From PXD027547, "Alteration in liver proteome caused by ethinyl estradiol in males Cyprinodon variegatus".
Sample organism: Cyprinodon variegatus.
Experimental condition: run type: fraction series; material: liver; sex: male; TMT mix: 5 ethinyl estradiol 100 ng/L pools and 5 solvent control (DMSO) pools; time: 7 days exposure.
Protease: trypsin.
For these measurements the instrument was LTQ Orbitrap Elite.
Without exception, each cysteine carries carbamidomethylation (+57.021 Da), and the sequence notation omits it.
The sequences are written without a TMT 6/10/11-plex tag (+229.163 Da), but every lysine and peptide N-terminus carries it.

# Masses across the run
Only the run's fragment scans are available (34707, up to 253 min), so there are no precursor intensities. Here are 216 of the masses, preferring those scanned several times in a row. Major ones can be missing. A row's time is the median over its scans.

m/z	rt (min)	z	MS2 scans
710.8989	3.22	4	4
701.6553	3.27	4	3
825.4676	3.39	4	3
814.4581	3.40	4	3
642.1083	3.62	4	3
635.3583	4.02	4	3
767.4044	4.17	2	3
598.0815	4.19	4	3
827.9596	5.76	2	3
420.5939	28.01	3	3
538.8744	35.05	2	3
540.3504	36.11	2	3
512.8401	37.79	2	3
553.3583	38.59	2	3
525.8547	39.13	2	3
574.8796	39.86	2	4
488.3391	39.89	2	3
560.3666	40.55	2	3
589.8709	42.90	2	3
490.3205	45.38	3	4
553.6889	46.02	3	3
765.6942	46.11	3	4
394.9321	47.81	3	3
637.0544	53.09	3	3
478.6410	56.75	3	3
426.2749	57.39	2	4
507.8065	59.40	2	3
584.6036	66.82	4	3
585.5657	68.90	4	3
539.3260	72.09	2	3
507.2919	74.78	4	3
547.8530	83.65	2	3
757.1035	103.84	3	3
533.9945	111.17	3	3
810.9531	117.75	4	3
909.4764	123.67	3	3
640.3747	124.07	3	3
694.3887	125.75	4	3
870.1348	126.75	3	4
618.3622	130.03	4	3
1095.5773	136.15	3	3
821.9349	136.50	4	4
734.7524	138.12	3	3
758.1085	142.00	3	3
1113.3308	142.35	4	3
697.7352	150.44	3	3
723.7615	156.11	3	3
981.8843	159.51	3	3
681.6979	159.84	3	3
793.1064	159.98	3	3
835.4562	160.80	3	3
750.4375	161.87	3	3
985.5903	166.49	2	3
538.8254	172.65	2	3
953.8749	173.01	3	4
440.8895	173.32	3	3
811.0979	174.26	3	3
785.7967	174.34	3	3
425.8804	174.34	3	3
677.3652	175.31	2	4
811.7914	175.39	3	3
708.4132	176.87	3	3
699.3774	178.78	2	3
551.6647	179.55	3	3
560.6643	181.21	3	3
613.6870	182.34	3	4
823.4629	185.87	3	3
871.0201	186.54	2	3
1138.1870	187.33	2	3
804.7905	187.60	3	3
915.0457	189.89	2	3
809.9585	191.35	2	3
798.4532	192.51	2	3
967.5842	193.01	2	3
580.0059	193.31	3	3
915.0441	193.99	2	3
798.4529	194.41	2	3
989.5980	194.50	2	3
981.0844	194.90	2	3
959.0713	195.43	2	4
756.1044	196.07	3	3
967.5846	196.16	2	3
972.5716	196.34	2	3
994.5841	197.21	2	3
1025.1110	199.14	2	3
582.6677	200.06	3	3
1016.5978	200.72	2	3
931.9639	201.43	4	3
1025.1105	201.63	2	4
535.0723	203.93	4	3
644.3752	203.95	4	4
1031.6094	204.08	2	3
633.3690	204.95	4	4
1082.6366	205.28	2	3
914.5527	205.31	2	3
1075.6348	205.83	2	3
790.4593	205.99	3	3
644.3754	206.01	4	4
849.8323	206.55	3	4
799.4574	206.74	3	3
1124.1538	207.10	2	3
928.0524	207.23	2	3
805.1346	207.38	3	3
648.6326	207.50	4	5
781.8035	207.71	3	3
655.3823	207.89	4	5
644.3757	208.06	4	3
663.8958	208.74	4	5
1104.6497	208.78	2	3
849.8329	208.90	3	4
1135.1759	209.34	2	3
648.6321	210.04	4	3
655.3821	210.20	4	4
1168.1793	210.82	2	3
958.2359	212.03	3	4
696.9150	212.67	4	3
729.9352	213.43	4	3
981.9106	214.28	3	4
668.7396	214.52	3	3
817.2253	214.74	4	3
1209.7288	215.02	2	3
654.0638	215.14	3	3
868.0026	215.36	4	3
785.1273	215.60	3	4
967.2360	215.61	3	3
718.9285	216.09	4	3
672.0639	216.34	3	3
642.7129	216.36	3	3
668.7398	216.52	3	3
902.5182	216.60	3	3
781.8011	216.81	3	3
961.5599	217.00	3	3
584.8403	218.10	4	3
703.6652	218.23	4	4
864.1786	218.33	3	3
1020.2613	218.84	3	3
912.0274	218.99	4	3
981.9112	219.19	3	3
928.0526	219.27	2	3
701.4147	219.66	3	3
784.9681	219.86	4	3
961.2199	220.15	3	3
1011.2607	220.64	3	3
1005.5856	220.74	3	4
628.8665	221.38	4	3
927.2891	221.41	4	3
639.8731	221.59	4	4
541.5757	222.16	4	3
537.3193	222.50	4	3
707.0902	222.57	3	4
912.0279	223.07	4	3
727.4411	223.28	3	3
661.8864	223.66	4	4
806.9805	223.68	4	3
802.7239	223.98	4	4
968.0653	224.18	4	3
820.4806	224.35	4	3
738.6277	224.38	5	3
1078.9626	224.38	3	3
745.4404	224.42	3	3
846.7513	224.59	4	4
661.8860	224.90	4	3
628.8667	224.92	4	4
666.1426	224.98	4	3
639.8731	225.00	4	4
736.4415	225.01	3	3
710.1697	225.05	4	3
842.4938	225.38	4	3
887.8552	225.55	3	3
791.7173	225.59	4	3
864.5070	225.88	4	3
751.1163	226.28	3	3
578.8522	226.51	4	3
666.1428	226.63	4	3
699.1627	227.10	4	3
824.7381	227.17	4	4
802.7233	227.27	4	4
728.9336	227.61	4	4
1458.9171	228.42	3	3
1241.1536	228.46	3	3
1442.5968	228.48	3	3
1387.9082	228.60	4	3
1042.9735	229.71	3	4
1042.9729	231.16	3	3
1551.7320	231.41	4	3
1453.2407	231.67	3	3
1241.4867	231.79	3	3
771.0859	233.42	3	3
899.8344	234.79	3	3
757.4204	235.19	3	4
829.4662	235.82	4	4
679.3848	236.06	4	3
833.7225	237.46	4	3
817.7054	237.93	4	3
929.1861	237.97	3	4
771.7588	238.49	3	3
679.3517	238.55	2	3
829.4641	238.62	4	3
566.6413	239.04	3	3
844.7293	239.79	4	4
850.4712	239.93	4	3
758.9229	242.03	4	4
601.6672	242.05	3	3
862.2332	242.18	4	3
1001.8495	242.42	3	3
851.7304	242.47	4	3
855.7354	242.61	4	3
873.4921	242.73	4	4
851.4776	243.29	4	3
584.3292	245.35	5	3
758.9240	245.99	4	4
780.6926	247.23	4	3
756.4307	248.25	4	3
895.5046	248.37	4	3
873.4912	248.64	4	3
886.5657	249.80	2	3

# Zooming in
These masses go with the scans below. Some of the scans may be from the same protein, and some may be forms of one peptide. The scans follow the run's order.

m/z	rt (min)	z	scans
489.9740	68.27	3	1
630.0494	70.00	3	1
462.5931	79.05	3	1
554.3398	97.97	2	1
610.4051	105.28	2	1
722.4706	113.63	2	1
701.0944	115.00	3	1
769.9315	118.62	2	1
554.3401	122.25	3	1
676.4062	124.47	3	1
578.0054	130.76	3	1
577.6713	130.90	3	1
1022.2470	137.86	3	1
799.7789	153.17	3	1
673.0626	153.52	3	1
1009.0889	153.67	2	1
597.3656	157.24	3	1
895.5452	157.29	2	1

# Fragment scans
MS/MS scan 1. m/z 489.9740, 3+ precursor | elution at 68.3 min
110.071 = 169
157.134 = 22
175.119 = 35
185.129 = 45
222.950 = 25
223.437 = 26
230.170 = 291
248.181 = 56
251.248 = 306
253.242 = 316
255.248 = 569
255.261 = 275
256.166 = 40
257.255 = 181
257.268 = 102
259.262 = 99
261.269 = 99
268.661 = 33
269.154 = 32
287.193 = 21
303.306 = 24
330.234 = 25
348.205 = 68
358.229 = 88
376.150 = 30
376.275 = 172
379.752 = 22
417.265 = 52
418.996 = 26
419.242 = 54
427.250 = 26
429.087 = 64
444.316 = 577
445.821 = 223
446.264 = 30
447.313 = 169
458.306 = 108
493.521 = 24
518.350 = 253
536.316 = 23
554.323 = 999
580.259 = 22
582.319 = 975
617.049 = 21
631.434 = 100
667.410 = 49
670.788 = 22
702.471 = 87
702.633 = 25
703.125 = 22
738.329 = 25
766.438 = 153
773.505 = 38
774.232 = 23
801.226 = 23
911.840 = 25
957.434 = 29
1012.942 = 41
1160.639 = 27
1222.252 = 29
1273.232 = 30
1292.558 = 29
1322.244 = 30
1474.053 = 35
Interpreted peaks: 376.275 (y_1 +K), 447.313 (y_2 +A), 518.350 (y_3 +A), 631.434 (y_4 +L), 702.471 (y_5 +A), 773.505 (y_6 +A), 358.229 (b_1 +Q), 582.319 (b_3 +SH), 348.205 (b_4++ +I), 766.438 (b_5 +A), 419.242 (b_6++ +A), 427.250 (b_2-H2O), 330.234 (a_1), 417.265 (a_2), 554.323 (a_3), 157.134 (internal IA-CO), 185.129 (internal IA), 256.166 (internal IAA), 110.071 (imm H), 230.170 (tag ion)
Likeliest peptide: QSHIAALAAK
Confidence in the match: confident, 99%
Other possibilities: none

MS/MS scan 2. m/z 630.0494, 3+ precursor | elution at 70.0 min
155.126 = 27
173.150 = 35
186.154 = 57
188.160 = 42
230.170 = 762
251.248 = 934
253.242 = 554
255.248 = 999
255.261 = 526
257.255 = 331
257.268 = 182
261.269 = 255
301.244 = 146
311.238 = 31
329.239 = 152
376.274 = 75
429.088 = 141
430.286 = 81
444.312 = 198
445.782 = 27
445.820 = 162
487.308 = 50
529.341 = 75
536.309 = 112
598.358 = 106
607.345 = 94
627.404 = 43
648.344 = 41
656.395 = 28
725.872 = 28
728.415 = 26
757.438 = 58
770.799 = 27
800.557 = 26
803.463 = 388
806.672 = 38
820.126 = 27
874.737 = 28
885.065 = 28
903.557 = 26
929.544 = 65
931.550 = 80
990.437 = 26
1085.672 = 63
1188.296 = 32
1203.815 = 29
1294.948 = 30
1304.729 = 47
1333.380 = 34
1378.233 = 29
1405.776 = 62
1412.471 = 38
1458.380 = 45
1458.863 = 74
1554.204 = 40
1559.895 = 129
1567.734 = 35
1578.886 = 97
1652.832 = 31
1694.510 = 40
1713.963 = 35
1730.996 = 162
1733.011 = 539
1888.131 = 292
Interpreted peaks: 376.274 (y_1 +K), 536.309 (y_2 +C), 607.345 (y_3 +A), 803.463 (y_5 +PV), 1458.863 (y_10), 1559.895 (y_11 +T), 329.239 (b_1 +V), 430.286 (b_2 +T), 487.308 (b_3 +G), 728.415 (b_6 +PSG), 1085.672 (b_7 +K), 301.244 (a_1), 1888.131 (precursor), 230.170 (tag ion)
Likeliest peptide: VTGPSGKPVACK
Confidence in the match: confident, 99%
Other possibilities: none

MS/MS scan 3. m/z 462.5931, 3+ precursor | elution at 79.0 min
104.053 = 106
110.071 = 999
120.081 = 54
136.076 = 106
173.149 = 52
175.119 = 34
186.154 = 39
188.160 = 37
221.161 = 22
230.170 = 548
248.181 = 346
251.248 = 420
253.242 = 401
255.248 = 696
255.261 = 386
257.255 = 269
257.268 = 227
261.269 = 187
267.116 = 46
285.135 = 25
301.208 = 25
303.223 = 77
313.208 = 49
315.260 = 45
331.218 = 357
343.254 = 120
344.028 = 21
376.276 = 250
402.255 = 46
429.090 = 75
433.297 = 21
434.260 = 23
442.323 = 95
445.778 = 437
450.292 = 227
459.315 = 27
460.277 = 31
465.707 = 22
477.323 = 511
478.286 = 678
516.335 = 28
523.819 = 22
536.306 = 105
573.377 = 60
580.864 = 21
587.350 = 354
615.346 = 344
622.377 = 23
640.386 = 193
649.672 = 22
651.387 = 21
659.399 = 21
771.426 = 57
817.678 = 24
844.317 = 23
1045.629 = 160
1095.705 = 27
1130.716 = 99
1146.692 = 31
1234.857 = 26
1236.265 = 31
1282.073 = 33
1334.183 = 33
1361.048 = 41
Interpreted peaks: 376.276 (y_1 +K), 477.323 (y_2 +T), 640.386 (y_3 +Y), 771.426 (y_4 +M), 331.218 (b_1 +T), 478.286 (b_2 +F), 615.346 (b_3 +H), 459.315 (y_2-H2O), 622.377 (y_3-H2O), 460.277 (b_2-H2O), 303.223 (a_1), 450.292 (a_2), 587.350 (a_3), 285.135 (internal FH), 104.053 (imm M), 110.071 (imm H), 120.081 (imm F), 136.076 (imm Y), 230.170 (tag ion)
Likeliest peptide: TFHMYTK
Confidence in the match: confident, 99%
Other possibilities: none

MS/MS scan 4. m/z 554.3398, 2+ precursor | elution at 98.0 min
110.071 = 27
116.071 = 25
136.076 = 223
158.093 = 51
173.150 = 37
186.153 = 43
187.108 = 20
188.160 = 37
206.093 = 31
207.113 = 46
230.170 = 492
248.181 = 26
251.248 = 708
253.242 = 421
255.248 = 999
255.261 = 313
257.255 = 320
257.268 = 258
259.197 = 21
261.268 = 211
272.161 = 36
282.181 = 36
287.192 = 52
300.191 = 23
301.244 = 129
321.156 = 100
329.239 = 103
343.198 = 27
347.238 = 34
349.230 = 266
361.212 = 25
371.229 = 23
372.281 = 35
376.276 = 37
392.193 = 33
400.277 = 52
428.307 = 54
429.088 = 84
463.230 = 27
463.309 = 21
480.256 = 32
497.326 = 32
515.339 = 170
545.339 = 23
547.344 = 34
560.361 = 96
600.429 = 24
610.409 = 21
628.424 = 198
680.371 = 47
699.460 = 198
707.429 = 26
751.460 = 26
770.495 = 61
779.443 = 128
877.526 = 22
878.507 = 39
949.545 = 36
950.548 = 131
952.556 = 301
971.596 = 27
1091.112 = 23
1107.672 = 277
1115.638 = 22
Interpreted peaks: 480.256 (y_4), 680.371 (y_6 +SL), 779.443 (y_7 +V), 329.239 (b_1 +V), 428.307 (b_2 +V), 515.339 (b_3 +S), 628.424 (b_4 +L), 699.460 (b_5 +A), 770.495 (b_6 +A), 158.093 (y_1-NH3), 321.156 (y_2-NH3), 392.193 (y_3-NH3), 463.230 (y_4-NH3), 497.326 (b_3-H2O), 610.409 (b_4-H2O), 301.244 (a_1), 600.429 (a_4), 545.339 (precursor-H2O++), 1107.672 (precursor), 272.161 (internal SLA), 282.181 (internal VSL-H2O), 300.191 (internal VSL), 343.198 (internal SLAA), 371.229 (internal VSLA), 136.076 (imm Y), 230.170 (tag ion)
Likeliest peptide: VVSLAAYR
Confidence in the match: confident, 99%
Other possibilities: none

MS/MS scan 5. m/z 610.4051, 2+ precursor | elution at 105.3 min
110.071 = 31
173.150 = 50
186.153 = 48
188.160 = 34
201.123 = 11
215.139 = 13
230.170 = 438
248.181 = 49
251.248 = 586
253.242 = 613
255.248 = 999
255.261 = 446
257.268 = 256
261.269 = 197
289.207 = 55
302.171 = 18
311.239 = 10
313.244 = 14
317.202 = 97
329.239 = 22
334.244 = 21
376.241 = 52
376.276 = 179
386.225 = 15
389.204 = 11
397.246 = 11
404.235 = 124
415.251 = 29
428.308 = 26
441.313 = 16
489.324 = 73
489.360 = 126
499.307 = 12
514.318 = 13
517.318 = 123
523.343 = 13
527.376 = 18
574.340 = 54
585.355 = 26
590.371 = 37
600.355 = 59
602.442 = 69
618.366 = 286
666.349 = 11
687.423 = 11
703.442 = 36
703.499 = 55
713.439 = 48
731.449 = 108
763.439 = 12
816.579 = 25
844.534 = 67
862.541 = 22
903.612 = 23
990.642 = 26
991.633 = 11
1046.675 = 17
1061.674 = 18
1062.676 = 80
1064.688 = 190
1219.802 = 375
Interpreted peaks: 376.276 (y_1 +K), 489.360 (y_2 +L), 602.442 (y_3 +I), 816.579 (y_5 +LT), 903.612 (y_6 +S), 317.202 (b_1 +S), 404.235 (b_2 +S), 517.318 (b_3 +L), 618.366 (b_4 +T), 731.449 (b_5 +I), 844.534 (b_6 +L), 386.225 (b_2-H2O), 499.307 (b_3-H2O), 600.355 (b_4-H2O), 713.439 (b_5-H2O), 289.207 (a_1), 376.241 (a_2), 489.324 (a_3), 590.371 (a_4), 1219.802 (precursor), 302.171 (internal SLT), 230.170 (tag ion)
Likeliest peptide: SSLTILK
Confidence in the match: confident, 98%
Other possibilities: none

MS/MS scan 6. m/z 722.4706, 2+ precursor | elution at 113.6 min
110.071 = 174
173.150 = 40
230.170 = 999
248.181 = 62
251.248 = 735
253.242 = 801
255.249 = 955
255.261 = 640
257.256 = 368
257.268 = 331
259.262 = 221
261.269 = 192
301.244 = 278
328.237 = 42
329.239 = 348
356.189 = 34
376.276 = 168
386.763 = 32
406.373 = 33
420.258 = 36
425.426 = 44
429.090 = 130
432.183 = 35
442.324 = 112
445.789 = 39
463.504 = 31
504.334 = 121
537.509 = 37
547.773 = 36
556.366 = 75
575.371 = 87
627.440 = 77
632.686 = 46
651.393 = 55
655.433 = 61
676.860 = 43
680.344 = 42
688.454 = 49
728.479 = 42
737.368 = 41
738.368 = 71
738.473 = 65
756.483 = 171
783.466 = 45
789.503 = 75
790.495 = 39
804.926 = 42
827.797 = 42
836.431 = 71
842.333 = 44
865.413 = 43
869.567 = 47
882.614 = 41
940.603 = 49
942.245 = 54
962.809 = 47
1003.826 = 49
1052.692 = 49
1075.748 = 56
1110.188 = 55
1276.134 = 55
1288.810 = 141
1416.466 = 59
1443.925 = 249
Interpreted peaks: 376.276 (y_1 +K), 504.334 (y_2 +Q), 575.371 (y_3 +A), 688.454 (y_4 +L), 789.503 (y_5 +T), 329.239 (b_1 +V), 442.324 (b_2 +L), 556.366 (b_4 +GG), 655.433 (b_5 +V), 756.483 (b_6 +T), 869.567 (b_7 +L), 940.603 (b_8 +A), 738.473 (b_6-H2O), 301.244 (a_1), 627.440 (a_5), 1443.925 (precursor), 230.170 (tag ion)
Likeliest peptide: VLGGVTLAQK
Confidence in the match: confident, 99%
Other possibilities: none

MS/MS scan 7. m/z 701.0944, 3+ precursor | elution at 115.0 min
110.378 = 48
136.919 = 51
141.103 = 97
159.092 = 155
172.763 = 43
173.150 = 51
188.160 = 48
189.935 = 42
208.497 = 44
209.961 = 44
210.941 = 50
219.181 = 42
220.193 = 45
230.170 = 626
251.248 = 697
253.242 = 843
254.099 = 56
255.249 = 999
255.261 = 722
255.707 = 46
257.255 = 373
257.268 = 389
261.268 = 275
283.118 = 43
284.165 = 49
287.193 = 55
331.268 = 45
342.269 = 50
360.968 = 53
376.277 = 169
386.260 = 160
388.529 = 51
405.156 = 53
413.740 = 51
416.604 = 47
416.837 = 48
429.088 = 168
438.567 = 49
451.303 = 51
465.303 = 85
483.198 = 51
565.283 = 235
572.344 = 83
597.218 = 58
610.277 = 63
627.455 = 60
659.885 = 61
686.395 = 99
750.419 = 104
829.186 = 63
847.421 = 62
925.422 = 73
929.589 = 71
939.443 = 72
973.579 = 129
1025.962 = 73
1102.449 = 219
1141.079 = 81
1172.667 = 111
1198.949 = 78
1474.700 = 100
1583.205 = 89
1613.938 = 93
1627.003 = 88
Interpreted peaks: 376.277 (y_1 +K), 1172.667 (y_8), 287.193 (b_1 +G), 386.260 (b_2 +V), 572.344 (b_3 +W), 929.589 (b_4 +K), 465.303 (b_4++), 750.419 (b_9++), 159.092 (imm W), 230.170 (tag ion)
Likeliest peptide: GVWKPETNELLK
Confidence in the match: probable, 90%
Other possibilities: none

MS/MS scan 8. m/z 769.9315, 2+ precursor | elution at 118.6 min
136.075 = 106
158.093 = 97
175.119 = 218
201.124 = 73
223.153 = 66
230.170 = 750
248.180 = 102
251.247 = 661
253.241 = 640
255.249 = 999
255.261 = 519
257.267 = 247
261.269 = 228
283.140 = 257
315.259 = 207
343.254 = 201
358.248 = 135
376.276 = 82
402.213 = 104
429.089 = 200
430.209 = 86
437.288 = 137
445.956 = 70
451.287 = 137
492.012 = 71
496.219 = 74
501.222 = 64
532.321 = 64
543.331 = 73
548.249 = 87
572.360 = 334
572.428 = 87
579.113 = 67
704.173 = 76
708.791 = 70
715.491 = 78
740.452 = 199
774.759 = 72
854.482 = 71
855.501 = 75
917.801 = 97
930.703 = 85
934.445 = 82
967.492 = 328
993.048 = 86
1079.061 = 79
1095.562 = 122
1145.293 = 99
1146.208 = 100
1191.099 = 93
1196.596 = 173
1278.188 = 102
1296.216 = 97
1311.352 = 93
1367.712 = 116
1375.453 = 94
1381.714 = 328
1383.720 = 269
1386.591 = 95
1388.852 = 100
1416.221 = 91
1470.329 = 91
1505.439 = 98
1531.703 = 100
Interpreted peaks: 175.119 (y_1 +R), 967.492 (y_8), 1095.562 (y_9 +Q), 1196.596 (y_10 +T), 343.254 (b_1 +L), 572.360 (b_3 +TQ), 740.452 (b_5 +PA), 854.482 (b_6 +N), 158.093 (y_1-NH3), 315.259 (a_1), 136.075 (imm Y), 230.170 (tag ion)
Likeliest peptide: LTQPANFYSLR
Confidence in the match: confident, 99%
Other possibilities: none

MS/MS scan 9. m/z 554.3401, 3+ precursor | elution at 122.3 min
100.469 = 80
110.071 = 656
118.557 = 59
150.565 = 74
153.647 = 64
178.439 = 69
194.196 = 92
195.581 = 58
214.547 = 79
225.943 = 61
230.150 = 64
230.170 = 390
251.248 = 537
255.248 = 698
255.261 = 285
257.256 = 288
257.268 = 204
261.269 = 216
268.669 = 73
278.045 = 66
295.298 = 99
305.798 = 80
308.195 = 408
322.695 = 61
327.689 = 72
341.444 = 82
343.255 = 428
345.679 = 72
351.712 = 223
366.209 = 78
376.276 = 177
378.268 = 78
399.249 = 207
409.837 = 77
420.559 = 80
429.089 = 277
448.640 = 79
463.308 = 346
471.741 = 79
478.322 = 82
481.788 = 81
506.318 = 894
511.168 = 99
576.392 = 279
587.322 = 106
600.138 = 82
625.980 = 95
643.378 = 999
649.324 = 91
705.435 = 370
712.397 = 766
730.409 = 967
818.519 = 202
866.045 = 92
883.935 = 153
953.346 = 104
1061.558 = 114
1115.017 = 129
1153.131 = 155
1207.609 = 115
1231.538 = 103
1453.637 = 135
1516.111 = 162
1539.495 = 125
Interpreted peaks: 376.276 (y_1 +K), 463.308 (y_2 +S), 576.392 (y_3 +L), 705.435 (y_4 +E), 818.519 (y_5 +L), 343.255 (b_1 +I), 506.318 (b_2 +Y), 643.378 (b_3 +H), 730.409 (b_4 +S), 712.397 (b_4-H2O), 478.322 (a_2), 110.071 (imm H), 230.170 (tag ion)
Likeliest peptide: IYHSLLELSK
Confidence in the match: confident, 99%
Other possibilities: none

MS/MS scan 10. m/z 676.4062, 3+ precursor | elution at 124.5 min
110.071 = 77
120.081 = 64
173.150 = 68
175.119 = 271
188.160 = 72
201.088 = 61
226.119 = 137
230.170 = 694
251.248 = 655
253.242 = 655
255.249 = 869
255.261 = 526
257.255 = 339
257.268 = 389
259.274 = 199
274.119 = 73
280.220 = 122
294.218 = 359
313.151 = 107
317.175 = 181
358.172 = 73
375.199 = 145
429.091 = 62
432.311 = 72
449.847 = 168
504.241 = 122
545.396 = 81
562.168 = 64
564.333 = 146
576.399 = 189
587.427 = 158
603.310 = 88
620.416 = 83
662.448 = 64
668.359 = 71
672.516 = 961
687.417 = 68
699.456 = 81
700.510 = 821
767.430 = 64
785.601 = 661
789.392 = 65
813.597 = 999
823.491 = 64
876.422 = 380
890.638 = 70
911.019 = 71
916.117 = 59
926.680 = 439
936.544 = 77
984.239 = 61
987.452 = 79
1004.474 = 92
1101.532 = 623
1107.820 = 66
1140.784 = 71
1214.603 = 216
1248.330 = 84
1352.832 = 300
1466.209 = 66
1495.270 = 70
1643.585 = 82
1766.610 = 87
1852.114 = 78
Interpreted peaks: 175.119 (y_1 +R), 375.199 (y_3 +AE), 504.241 (y_4 +E), 603.310 (y_5 +V), 789.392 (y_6 +W), 876.422 (y_7 +S), 1004.474 (y_8 +Q), 1101.532 (y_9 +P), 587.427 (b_1 +K), 294.218 (b_1++), 700.510 (b_2 +I), 813.597 (b_3 +I), 926.680 (b_4 +L), 576.399 (b_6++ +PQ), 358.172 (y_3-NH3), 987.452 (y_8-NH3), 672.516 (a_2), 785.601 (a_3), 201.088 (internal EA), 226.119 (internal PQ), 274.119 (internal SW), 313.151 (internal PQS), 230.170 (tag ion)
Likeliest peptide: KIILPQSWVEAER
Confidence in the match: confident, 99%
Other possibilities: none

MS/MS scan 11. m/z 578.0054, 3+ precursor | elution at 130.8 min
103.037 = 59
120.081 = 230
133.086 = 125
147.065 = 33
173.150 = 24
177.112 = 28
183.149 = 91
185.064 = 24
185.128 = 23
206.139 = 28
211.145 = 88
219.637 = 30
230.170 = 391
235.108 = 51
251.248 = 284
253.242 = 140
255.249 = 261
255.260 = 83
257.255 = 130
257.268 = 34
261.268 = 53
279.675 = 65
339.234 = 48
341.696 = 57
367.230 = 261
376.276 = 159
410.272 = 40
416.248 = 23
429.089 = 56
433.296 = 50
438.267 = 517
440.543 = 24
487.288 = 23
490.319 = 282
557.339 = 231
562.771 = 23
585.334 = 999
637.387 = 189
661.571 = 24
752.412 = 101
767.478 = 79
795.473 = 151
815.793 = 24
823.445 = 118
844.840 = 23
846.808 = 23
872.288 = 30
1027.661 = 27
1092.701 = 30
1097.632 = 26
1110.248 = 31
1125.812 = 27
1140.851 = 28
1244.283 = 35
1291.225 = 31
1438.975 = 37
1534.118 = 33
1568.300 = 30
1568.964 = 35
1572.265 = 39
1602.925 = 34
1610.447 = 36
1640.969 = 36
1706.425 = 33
Interpreted peaks: 376.276 (y_1 +K), 490.319 (y_2 +N), 637.387 (y_3 +F), 752.412 (y_4 +D), 823.445 (y_5 +A), 367.230 (b_1 +H), 438.267 (b_2 +A), 219.637 (b_2++), 585.334 (b_3 +F), 341.696 (b_4++ +P), 795.473 (b_5 +L), 339.234 (a_1), 410.272 (a_2), 557.339 (a_3), 767.478 (a_5), 183.149 (internal PL-CO), 185.128 (internal LA), 211.145 (internal PL), 120.081 (imm F), 230.170 (tag ion)
Likeliest peptide: HAFPLLADFNK with an M+1 precursor
Confidence in the match: confident, 99%
Other possibilities: none

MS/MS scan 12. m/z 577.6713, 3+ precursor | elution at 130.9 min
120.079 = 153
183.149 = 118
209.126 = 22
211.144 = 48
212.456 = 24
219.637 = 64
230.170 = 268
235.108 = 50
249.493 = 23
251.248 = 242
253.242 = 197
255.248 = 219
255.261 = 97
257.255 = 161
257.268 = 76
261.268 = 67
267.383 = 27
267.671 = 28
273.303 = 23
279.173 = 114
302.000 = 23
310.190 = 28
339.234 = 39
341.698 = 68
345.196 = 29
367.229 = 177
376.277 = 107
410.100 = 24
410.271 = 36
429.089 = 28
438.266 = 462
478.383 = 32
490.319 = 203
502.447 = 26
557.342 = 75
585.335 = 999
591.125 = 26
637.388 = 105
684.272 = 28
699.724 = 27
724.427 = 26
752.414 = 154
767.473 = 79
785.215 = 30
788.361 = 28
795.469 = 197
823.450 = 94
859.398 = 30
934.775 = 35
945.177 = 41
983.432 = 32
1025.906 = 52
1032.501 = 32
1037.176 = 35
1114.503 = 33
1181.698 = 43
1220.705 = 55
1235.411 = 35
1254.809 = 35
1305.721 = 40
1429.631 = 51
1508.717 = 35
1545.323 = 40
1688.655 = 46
Interpreted peaks: 376.277 (y_1 +K), 490.319 (y_2 +N), 637.388 (y_3 +F), 752.414 (y_4 +D), 823.450 (y_5 +A), 367.229 (b_1 +H), 438.266 (b_2 +A), 219.637 (b_2++), 585.335 (b_3 +F), 341.698 (b_4++ +P), 795.469 (b_5 +L), 339.234 (a_1), 410.271 (a_2), 557.342 (a_3), 767.473 (a_5), 183.149 (internal PL-CO), 211.144 (internal PL), 120.079 (imm F), 230.170 (tag ion)
Likeliest peptide: HAFPLLADFNK
Confidence in the match: confident, 99%
Other possibilities: none

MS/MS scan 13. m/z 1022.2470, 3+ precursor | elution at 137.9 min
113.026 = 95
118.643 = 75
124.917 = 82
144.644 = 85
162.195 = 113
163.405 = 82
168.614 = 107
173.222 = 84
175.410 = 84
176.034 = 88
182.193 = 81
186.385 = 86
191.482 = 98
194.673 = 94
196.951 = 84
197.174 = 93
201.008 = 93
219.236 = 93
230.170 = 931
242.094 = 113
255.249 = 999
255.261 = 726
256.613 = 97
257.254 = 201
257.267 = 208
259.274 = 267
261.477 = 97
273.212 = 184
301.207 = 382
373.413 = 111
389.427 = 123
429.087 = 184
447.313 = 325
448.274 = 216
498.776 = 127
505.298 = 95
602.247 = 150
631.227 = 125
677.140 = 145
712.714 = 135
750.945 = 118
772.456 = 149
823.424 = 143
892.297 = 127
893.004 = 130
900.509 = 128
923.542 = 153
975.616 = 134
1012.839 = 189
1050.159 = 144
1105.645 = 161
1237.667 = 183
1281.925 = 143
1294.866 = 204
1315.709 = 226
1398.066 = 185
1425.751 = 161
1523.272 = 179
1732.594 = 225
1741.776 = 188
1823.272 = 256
Interpreted peaks: 447.313 (y_2 +AK), 301.207 (b_1 +A), 448.274 (b_2 +F), 505.298 (b_3 +G), 772.456 (b_6 +PGL), 900.509 (b_7 +Q), 1315.709 (b_12), 273.212 (a_1), 230.170 (tag ion)
Likeliest peptide: AFGPGLQSSGLAVGKPTEFTVDAK
Confidence in the match: probable, 90%
Other possibilities: none

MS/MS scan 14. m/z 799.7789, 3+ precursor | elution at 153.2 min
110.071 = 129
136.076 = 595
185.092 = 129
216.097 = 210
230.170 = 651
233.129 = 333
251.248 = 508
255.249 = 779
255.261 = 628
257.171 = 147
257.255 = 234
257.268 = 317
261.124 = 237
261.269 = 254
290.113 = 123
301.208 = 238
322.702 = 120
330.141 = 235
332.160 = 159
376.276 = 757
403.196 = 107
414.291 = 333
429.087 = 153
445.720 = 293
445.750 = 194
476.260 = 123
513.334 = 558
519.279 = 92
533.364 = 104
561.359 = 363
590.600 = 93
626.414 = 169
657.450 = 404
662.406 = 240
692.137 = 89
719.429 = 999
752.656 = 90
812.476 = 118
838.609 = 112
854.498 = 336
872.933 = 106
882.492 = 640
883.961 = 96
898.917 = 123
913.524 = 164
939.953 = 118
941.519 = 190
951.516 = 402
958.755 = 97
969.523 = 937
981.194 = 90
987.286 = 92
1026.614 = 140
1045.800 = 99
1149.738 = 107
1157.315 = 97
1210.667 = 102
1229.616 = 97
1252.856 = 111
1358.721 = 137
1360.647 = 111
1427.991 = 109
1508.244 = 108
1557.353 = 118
Interpreted peaks: 376.276 (y_1 +K), 513.334 (y_2 +H), 257.171 (y_2++), 626.414 (y_3 +L), 812.476 (y_5 +GE), 913.524 (y_6 +T), 1026.614 (y_7 +L), 301.208 (b_1 +A), 414.291 (b_2 +L), 561.359 (b_3 +F), 662.406 (b_4 +T), 719.429 (b_5 +G), 882.492 (b_6 +Y), 969.523 (b_7 +S), 951.516 (b_7-H2O), 533.364 (a_3), 854.498 (a_6), 185.092 (internal SP), 233.129 (internal PY-CO), 261.124 (internal PY), 332.160 (internal PYA), 403.196 (internal PYAA), 110.071 (imm H), 136.076 (imm Y), 230.170 (tag ion)
Likeliest peptide: ALFTGYSPYAALTGELHK
Confidence in the match: confident, 99%
Other possibilities: none

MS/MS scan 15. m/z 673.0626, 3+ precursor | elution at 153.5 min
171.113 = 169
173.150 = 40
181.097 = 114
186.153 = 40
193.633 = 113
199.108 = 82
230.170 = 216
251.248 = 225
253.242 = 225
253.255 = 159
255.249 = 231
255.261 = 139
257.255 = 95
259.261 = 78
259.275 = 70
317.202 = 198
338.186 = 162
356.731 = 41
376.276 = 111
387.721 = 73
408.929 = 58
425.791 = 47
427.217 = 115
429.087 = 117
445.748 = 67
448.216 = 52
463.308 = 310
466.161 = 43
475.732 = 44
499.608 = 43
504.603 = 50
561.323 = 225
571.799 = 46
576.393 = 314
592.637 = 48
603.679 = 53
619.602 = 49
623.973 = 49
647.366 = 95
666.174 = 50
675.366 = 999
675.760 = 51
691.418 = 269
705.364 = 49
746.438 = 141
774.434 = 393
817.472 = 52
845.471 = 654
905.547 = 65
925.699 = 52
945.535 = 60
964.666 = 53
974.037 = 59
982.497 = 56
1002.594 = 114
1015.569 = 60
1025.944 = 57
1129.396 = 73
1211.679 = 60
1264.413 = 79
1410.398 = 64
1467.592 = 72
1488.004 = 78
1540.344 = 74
Interpreted peaks: 376.276 (y_1 +K), 463.308 (y_2 +S), 576.393 (y_3 +L), 691.418 (y_4 +D), 905.547 (y_6 +TL), 1002.594 (y_7 +P), 317.202 (b_1 +S), 561.323 (b_3 +PF), 675.366 (b_4 +N), 774.434 (b_5 +V), 845.471 (b_6 +A), 1015.569 (b_8 +VA), 746.438 (a_5), 817.472 (a_6), 171.113 (internal VA), 181.097 (internal PT-H2O), 199.108 (internal PT), 427.217 (internal PTLD), 230.170 (tag ion)
Likeliest peptide: SPFNVAVAPTLDLSK
Confidence in the match: confident, 99%
Other possibilities: none

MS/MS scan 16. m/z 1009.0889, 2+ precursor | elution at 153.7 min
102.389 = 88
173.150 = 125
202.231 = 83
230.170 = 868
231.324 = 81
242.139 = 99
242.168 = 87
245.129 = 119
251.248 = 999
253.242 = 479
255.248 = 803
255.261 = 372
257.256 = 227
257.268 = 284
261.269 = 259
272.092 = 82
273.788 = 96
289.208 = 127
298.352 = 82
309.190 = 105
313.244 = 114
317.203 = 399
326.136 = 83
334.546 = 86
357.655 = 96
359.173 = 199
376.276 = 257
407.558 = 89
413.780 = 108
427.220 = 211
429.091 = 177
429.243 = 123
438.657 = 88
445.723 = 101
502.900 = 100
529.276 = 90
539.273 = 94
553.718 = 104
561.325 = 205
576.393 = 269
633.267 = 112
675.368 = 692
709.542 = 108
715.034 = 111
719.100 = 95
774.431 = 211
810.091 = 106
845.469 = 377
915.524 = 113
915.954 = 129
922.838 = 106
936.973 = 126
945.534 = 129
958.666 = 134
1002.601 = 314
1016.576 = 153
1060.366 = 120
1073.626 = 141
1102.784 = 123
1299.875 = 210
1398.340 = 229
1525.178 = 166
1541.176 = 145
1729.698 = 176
Same neutral mass as scan 15, at another charge and at about the same time. Shared peaks include scan 15's b_1, b_3, b_4, b_5, b_6, y_1, y_3 and y_7.
Interpreted peaks: 376.276 (y_1 +K), 576.393 (y_3 +LS), 1002.601 (y_7), 1073.626 (y_8 +A), 317.203 (b_1 +S), 561.325 (b_3 +PF), 675.368 (b_4 +N), 774.431 (b_5 +V), 845.469 (b_6 +A), 289.208 (a_1), 359.173 (internal PFN), 427.220 (internal PTLD), 529.276 (internal PFNVA), 230.170 (tag ion)
Likeliest peptide: SPFNVAVAPTLDLSK
Confidence in the match: confident, 99%
Other possibilities: none

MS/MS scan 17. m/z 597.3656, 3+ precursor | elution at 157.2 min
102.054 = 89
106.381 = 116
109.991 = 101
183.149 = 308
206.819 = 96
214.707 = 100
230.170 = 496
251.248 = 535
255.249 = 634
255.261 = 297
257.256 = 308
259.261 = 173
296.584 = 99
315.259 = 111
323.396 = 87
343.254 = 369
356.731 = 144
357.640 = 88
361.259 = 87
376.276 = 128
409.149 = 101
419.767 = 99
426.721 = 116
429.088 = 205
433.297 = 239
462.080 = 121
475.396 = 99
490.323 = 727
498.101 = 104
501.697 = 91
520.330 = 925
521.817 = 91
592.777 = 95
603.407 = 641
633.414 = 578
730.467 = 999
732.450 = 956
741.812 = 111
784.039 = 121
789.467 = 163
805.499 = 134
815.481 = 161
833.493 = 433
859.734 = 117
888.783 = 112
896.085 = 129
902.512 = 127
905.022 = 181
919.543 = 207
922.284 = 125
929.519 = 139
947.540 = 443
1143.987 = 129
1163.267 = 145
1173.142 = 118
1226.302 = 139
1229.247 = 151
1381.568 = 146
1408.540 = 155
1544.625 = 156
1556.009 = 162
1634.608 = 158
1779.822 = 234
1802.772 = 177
Interpreted peaks: 376.276 (y_1 +K), 433.297 (y_2 +G), 520.330 (y_3 +S), 633.414 (y_4 +L), 730.467 (y_5 +P), 343.254 (b_1 +L), 490.323 (b_2 +F), 603.407 (b_3 +L), 732.450 (b_4 +E), 833.493 (b_5 +T), 947.540 (b_6 +N), 356.731 (y_5-H2O++), 815.481 (b_5-H2O), 315.259 (a_1), 805.499 (a_5), 919.543 (a_6), 102.054 (imm E), 230.170 (tag ion)
Likeliest peptide: LFLETNLPLSGK
Confidence in the match: confident, 99%
Other possibilities: none

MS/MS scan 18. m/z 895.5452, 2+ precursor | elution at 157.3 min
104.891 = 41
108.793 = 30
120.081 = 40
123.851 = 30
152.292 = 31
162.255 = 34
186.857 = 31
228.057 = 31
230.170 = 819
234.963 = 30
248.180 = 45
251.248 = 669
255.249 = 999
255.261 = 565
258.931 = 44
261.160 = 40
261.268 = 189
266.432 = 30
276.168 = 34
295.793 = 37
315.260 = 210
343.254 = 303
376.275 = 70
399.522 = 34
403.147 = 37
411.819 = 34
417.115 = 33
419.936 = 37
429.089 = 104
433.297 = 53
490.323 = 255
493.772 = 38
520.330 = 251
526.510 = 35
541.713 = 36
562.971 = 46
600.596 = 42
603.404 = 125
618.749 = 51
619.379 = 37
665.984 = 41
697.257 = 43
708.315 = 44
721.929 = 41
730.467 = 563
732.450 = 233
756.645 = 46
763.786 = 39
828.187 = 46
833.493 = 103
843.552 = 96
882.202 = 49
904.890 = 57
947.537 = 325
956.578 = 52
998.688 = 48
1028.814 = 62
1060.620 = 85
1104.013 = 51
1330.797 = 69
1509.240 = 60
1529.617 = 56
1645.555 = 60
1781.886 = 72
Same neutral mass as scan 17, at another charge and at about the same time. Shared peaks include that scan's b_3, b_4, b_5, b_6, y_1, y_2, y_3 and y_5.
Interpreted peaks: 376.275 (y_1 +K), 433.297 (y_2 +G), 520.330 (y_3 +S), 730.467 (y_5 +PL), 843.552 (y_6 +L), 343.254 (b_1 +L), 490.323 (b_2 +F), 603.404 (b_3 +L), 732.450 (b_4 +E), 833.493 (b_5 +T), 947.537 (b_6 +N), 1060.620 (b_7 +L), 315.260 (a_1), 120.081 (imm F), 230.170 (tag ion)
Likeliest peptide: LFLETNLPLSGK
Confidence in the match: confident, 99%
Other possibilities: none

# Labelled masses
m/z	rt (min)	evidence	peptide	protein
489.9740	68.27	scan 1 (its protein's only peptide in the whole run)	QSHIAALAAK	Zgc:194242 (A0A3Q2FXE4) (rests on one peptide)
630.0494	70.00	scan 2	VTGPSGKPVACK	Calponin-homology (CH) domain-containing protein (A0A3Q2E459)
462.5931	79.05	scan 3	TFHMYTK	Proteasome subunit alpha type (A0A3Q2GCS9)
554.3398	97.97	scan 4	VVSLAAYR	Nucleolar protein 56 (A0A3Q2G0J5)
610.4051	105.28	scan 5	SSLTILK	Proteasome subunit alpha type (A0A3Q2GCS9)
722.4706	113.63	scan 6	VLGGVTLAQK	Transmembrane protein 38B (A0A3Q2ECP9)
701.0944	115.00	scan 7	GVWKPETNELLK	Transmembrane protein 38B (A0A3Q2ECP9)
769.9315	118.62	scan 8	LTQPANFYSLR	Mitochondrial inner membrane m-AAA protease component paraplegin (A0A3Q2D406)
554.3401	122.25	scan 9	IYHSLLELSK	Uncharacterized protein (A0A3Q2G2J9)
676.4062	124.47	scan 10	KIILPQSWVEAER	Mitochondrial inner membrane m-AAA protease component paraplegin (A0A3Q2D406)
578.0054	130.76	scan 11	HAFPLLADFNK with an M+1 precursor	Uncharacterized protein (A0A3Q2G2J9)
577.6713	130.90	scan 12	HAFPLLADFNK	Uncharacterized protein (A0A3Q2G2J9)
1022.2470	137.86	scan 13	AFGPGLQSSGLAVGKPTEFTVDAK	Calponin-homology (CH) domain-containing protein (A0A3Q2E459)
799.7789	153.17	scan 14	ALFTGYSPYAALTGELHK	Transmembrane protein 38B (A0A3Q2ECP9)
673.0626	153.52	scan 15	SPFNVAVAPTLDLSK	Calponin-homology (CH) domain-containing protein (A0A3Q2E459)
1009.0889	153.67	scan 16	SPFNVAVAPTLDLSK	Calponin-homology (CH) domain-containing protein (A0A3Q2E459)
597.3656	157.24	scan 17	LFLETNLPLSGK	Nucleolar protein 56 (A0A3Q2G0J5)
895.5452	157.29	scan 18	LFLETNLPLSGK	Nucleolar protein 56 (A0A3Q2G0J5)

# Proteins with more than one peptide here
- Scans 2, 13, 15 and 16: 3 peptides of Calponin-homology (CH) domain-containing protein (A0A3Q2E459). These scans cover residues 510-533, 789-803 and 838-849 of its 1686 residues.
- Scans 3 and 5: 2 peptides of Proteasome subunit alpha type (A0A3Q2GCS9). These scans cover residues 197-203 and 225-231 of its 241 residues.
- Scans 4, 17 and 18: 2 peptides of Nucleolar protein 56 (A0A3Q2G0J5). These scans cover residues 102-113 and 296-303 of its 586 residues.
- Scans 6, 7 and 14: 3 peptides of Transmembrane protein 38B (A0A3Q2ECP9). These scans cover residues 130-139, 171-182 and 247-264 of its 321 residues.
- Scans 8 and 10: 2 peptides of Mitochondrial inner membrane m-AAA protease component paraplegin (A0A3Q2D406). These scans cover residues 512-522 and 769-781 of its 808 residues.
- Scans 9, 11 and 12: 2 peptides of Uncharacterized protein (A0A3Q2G2J9). These scans cover residues 62-71 and 110-120 of its 205 residues.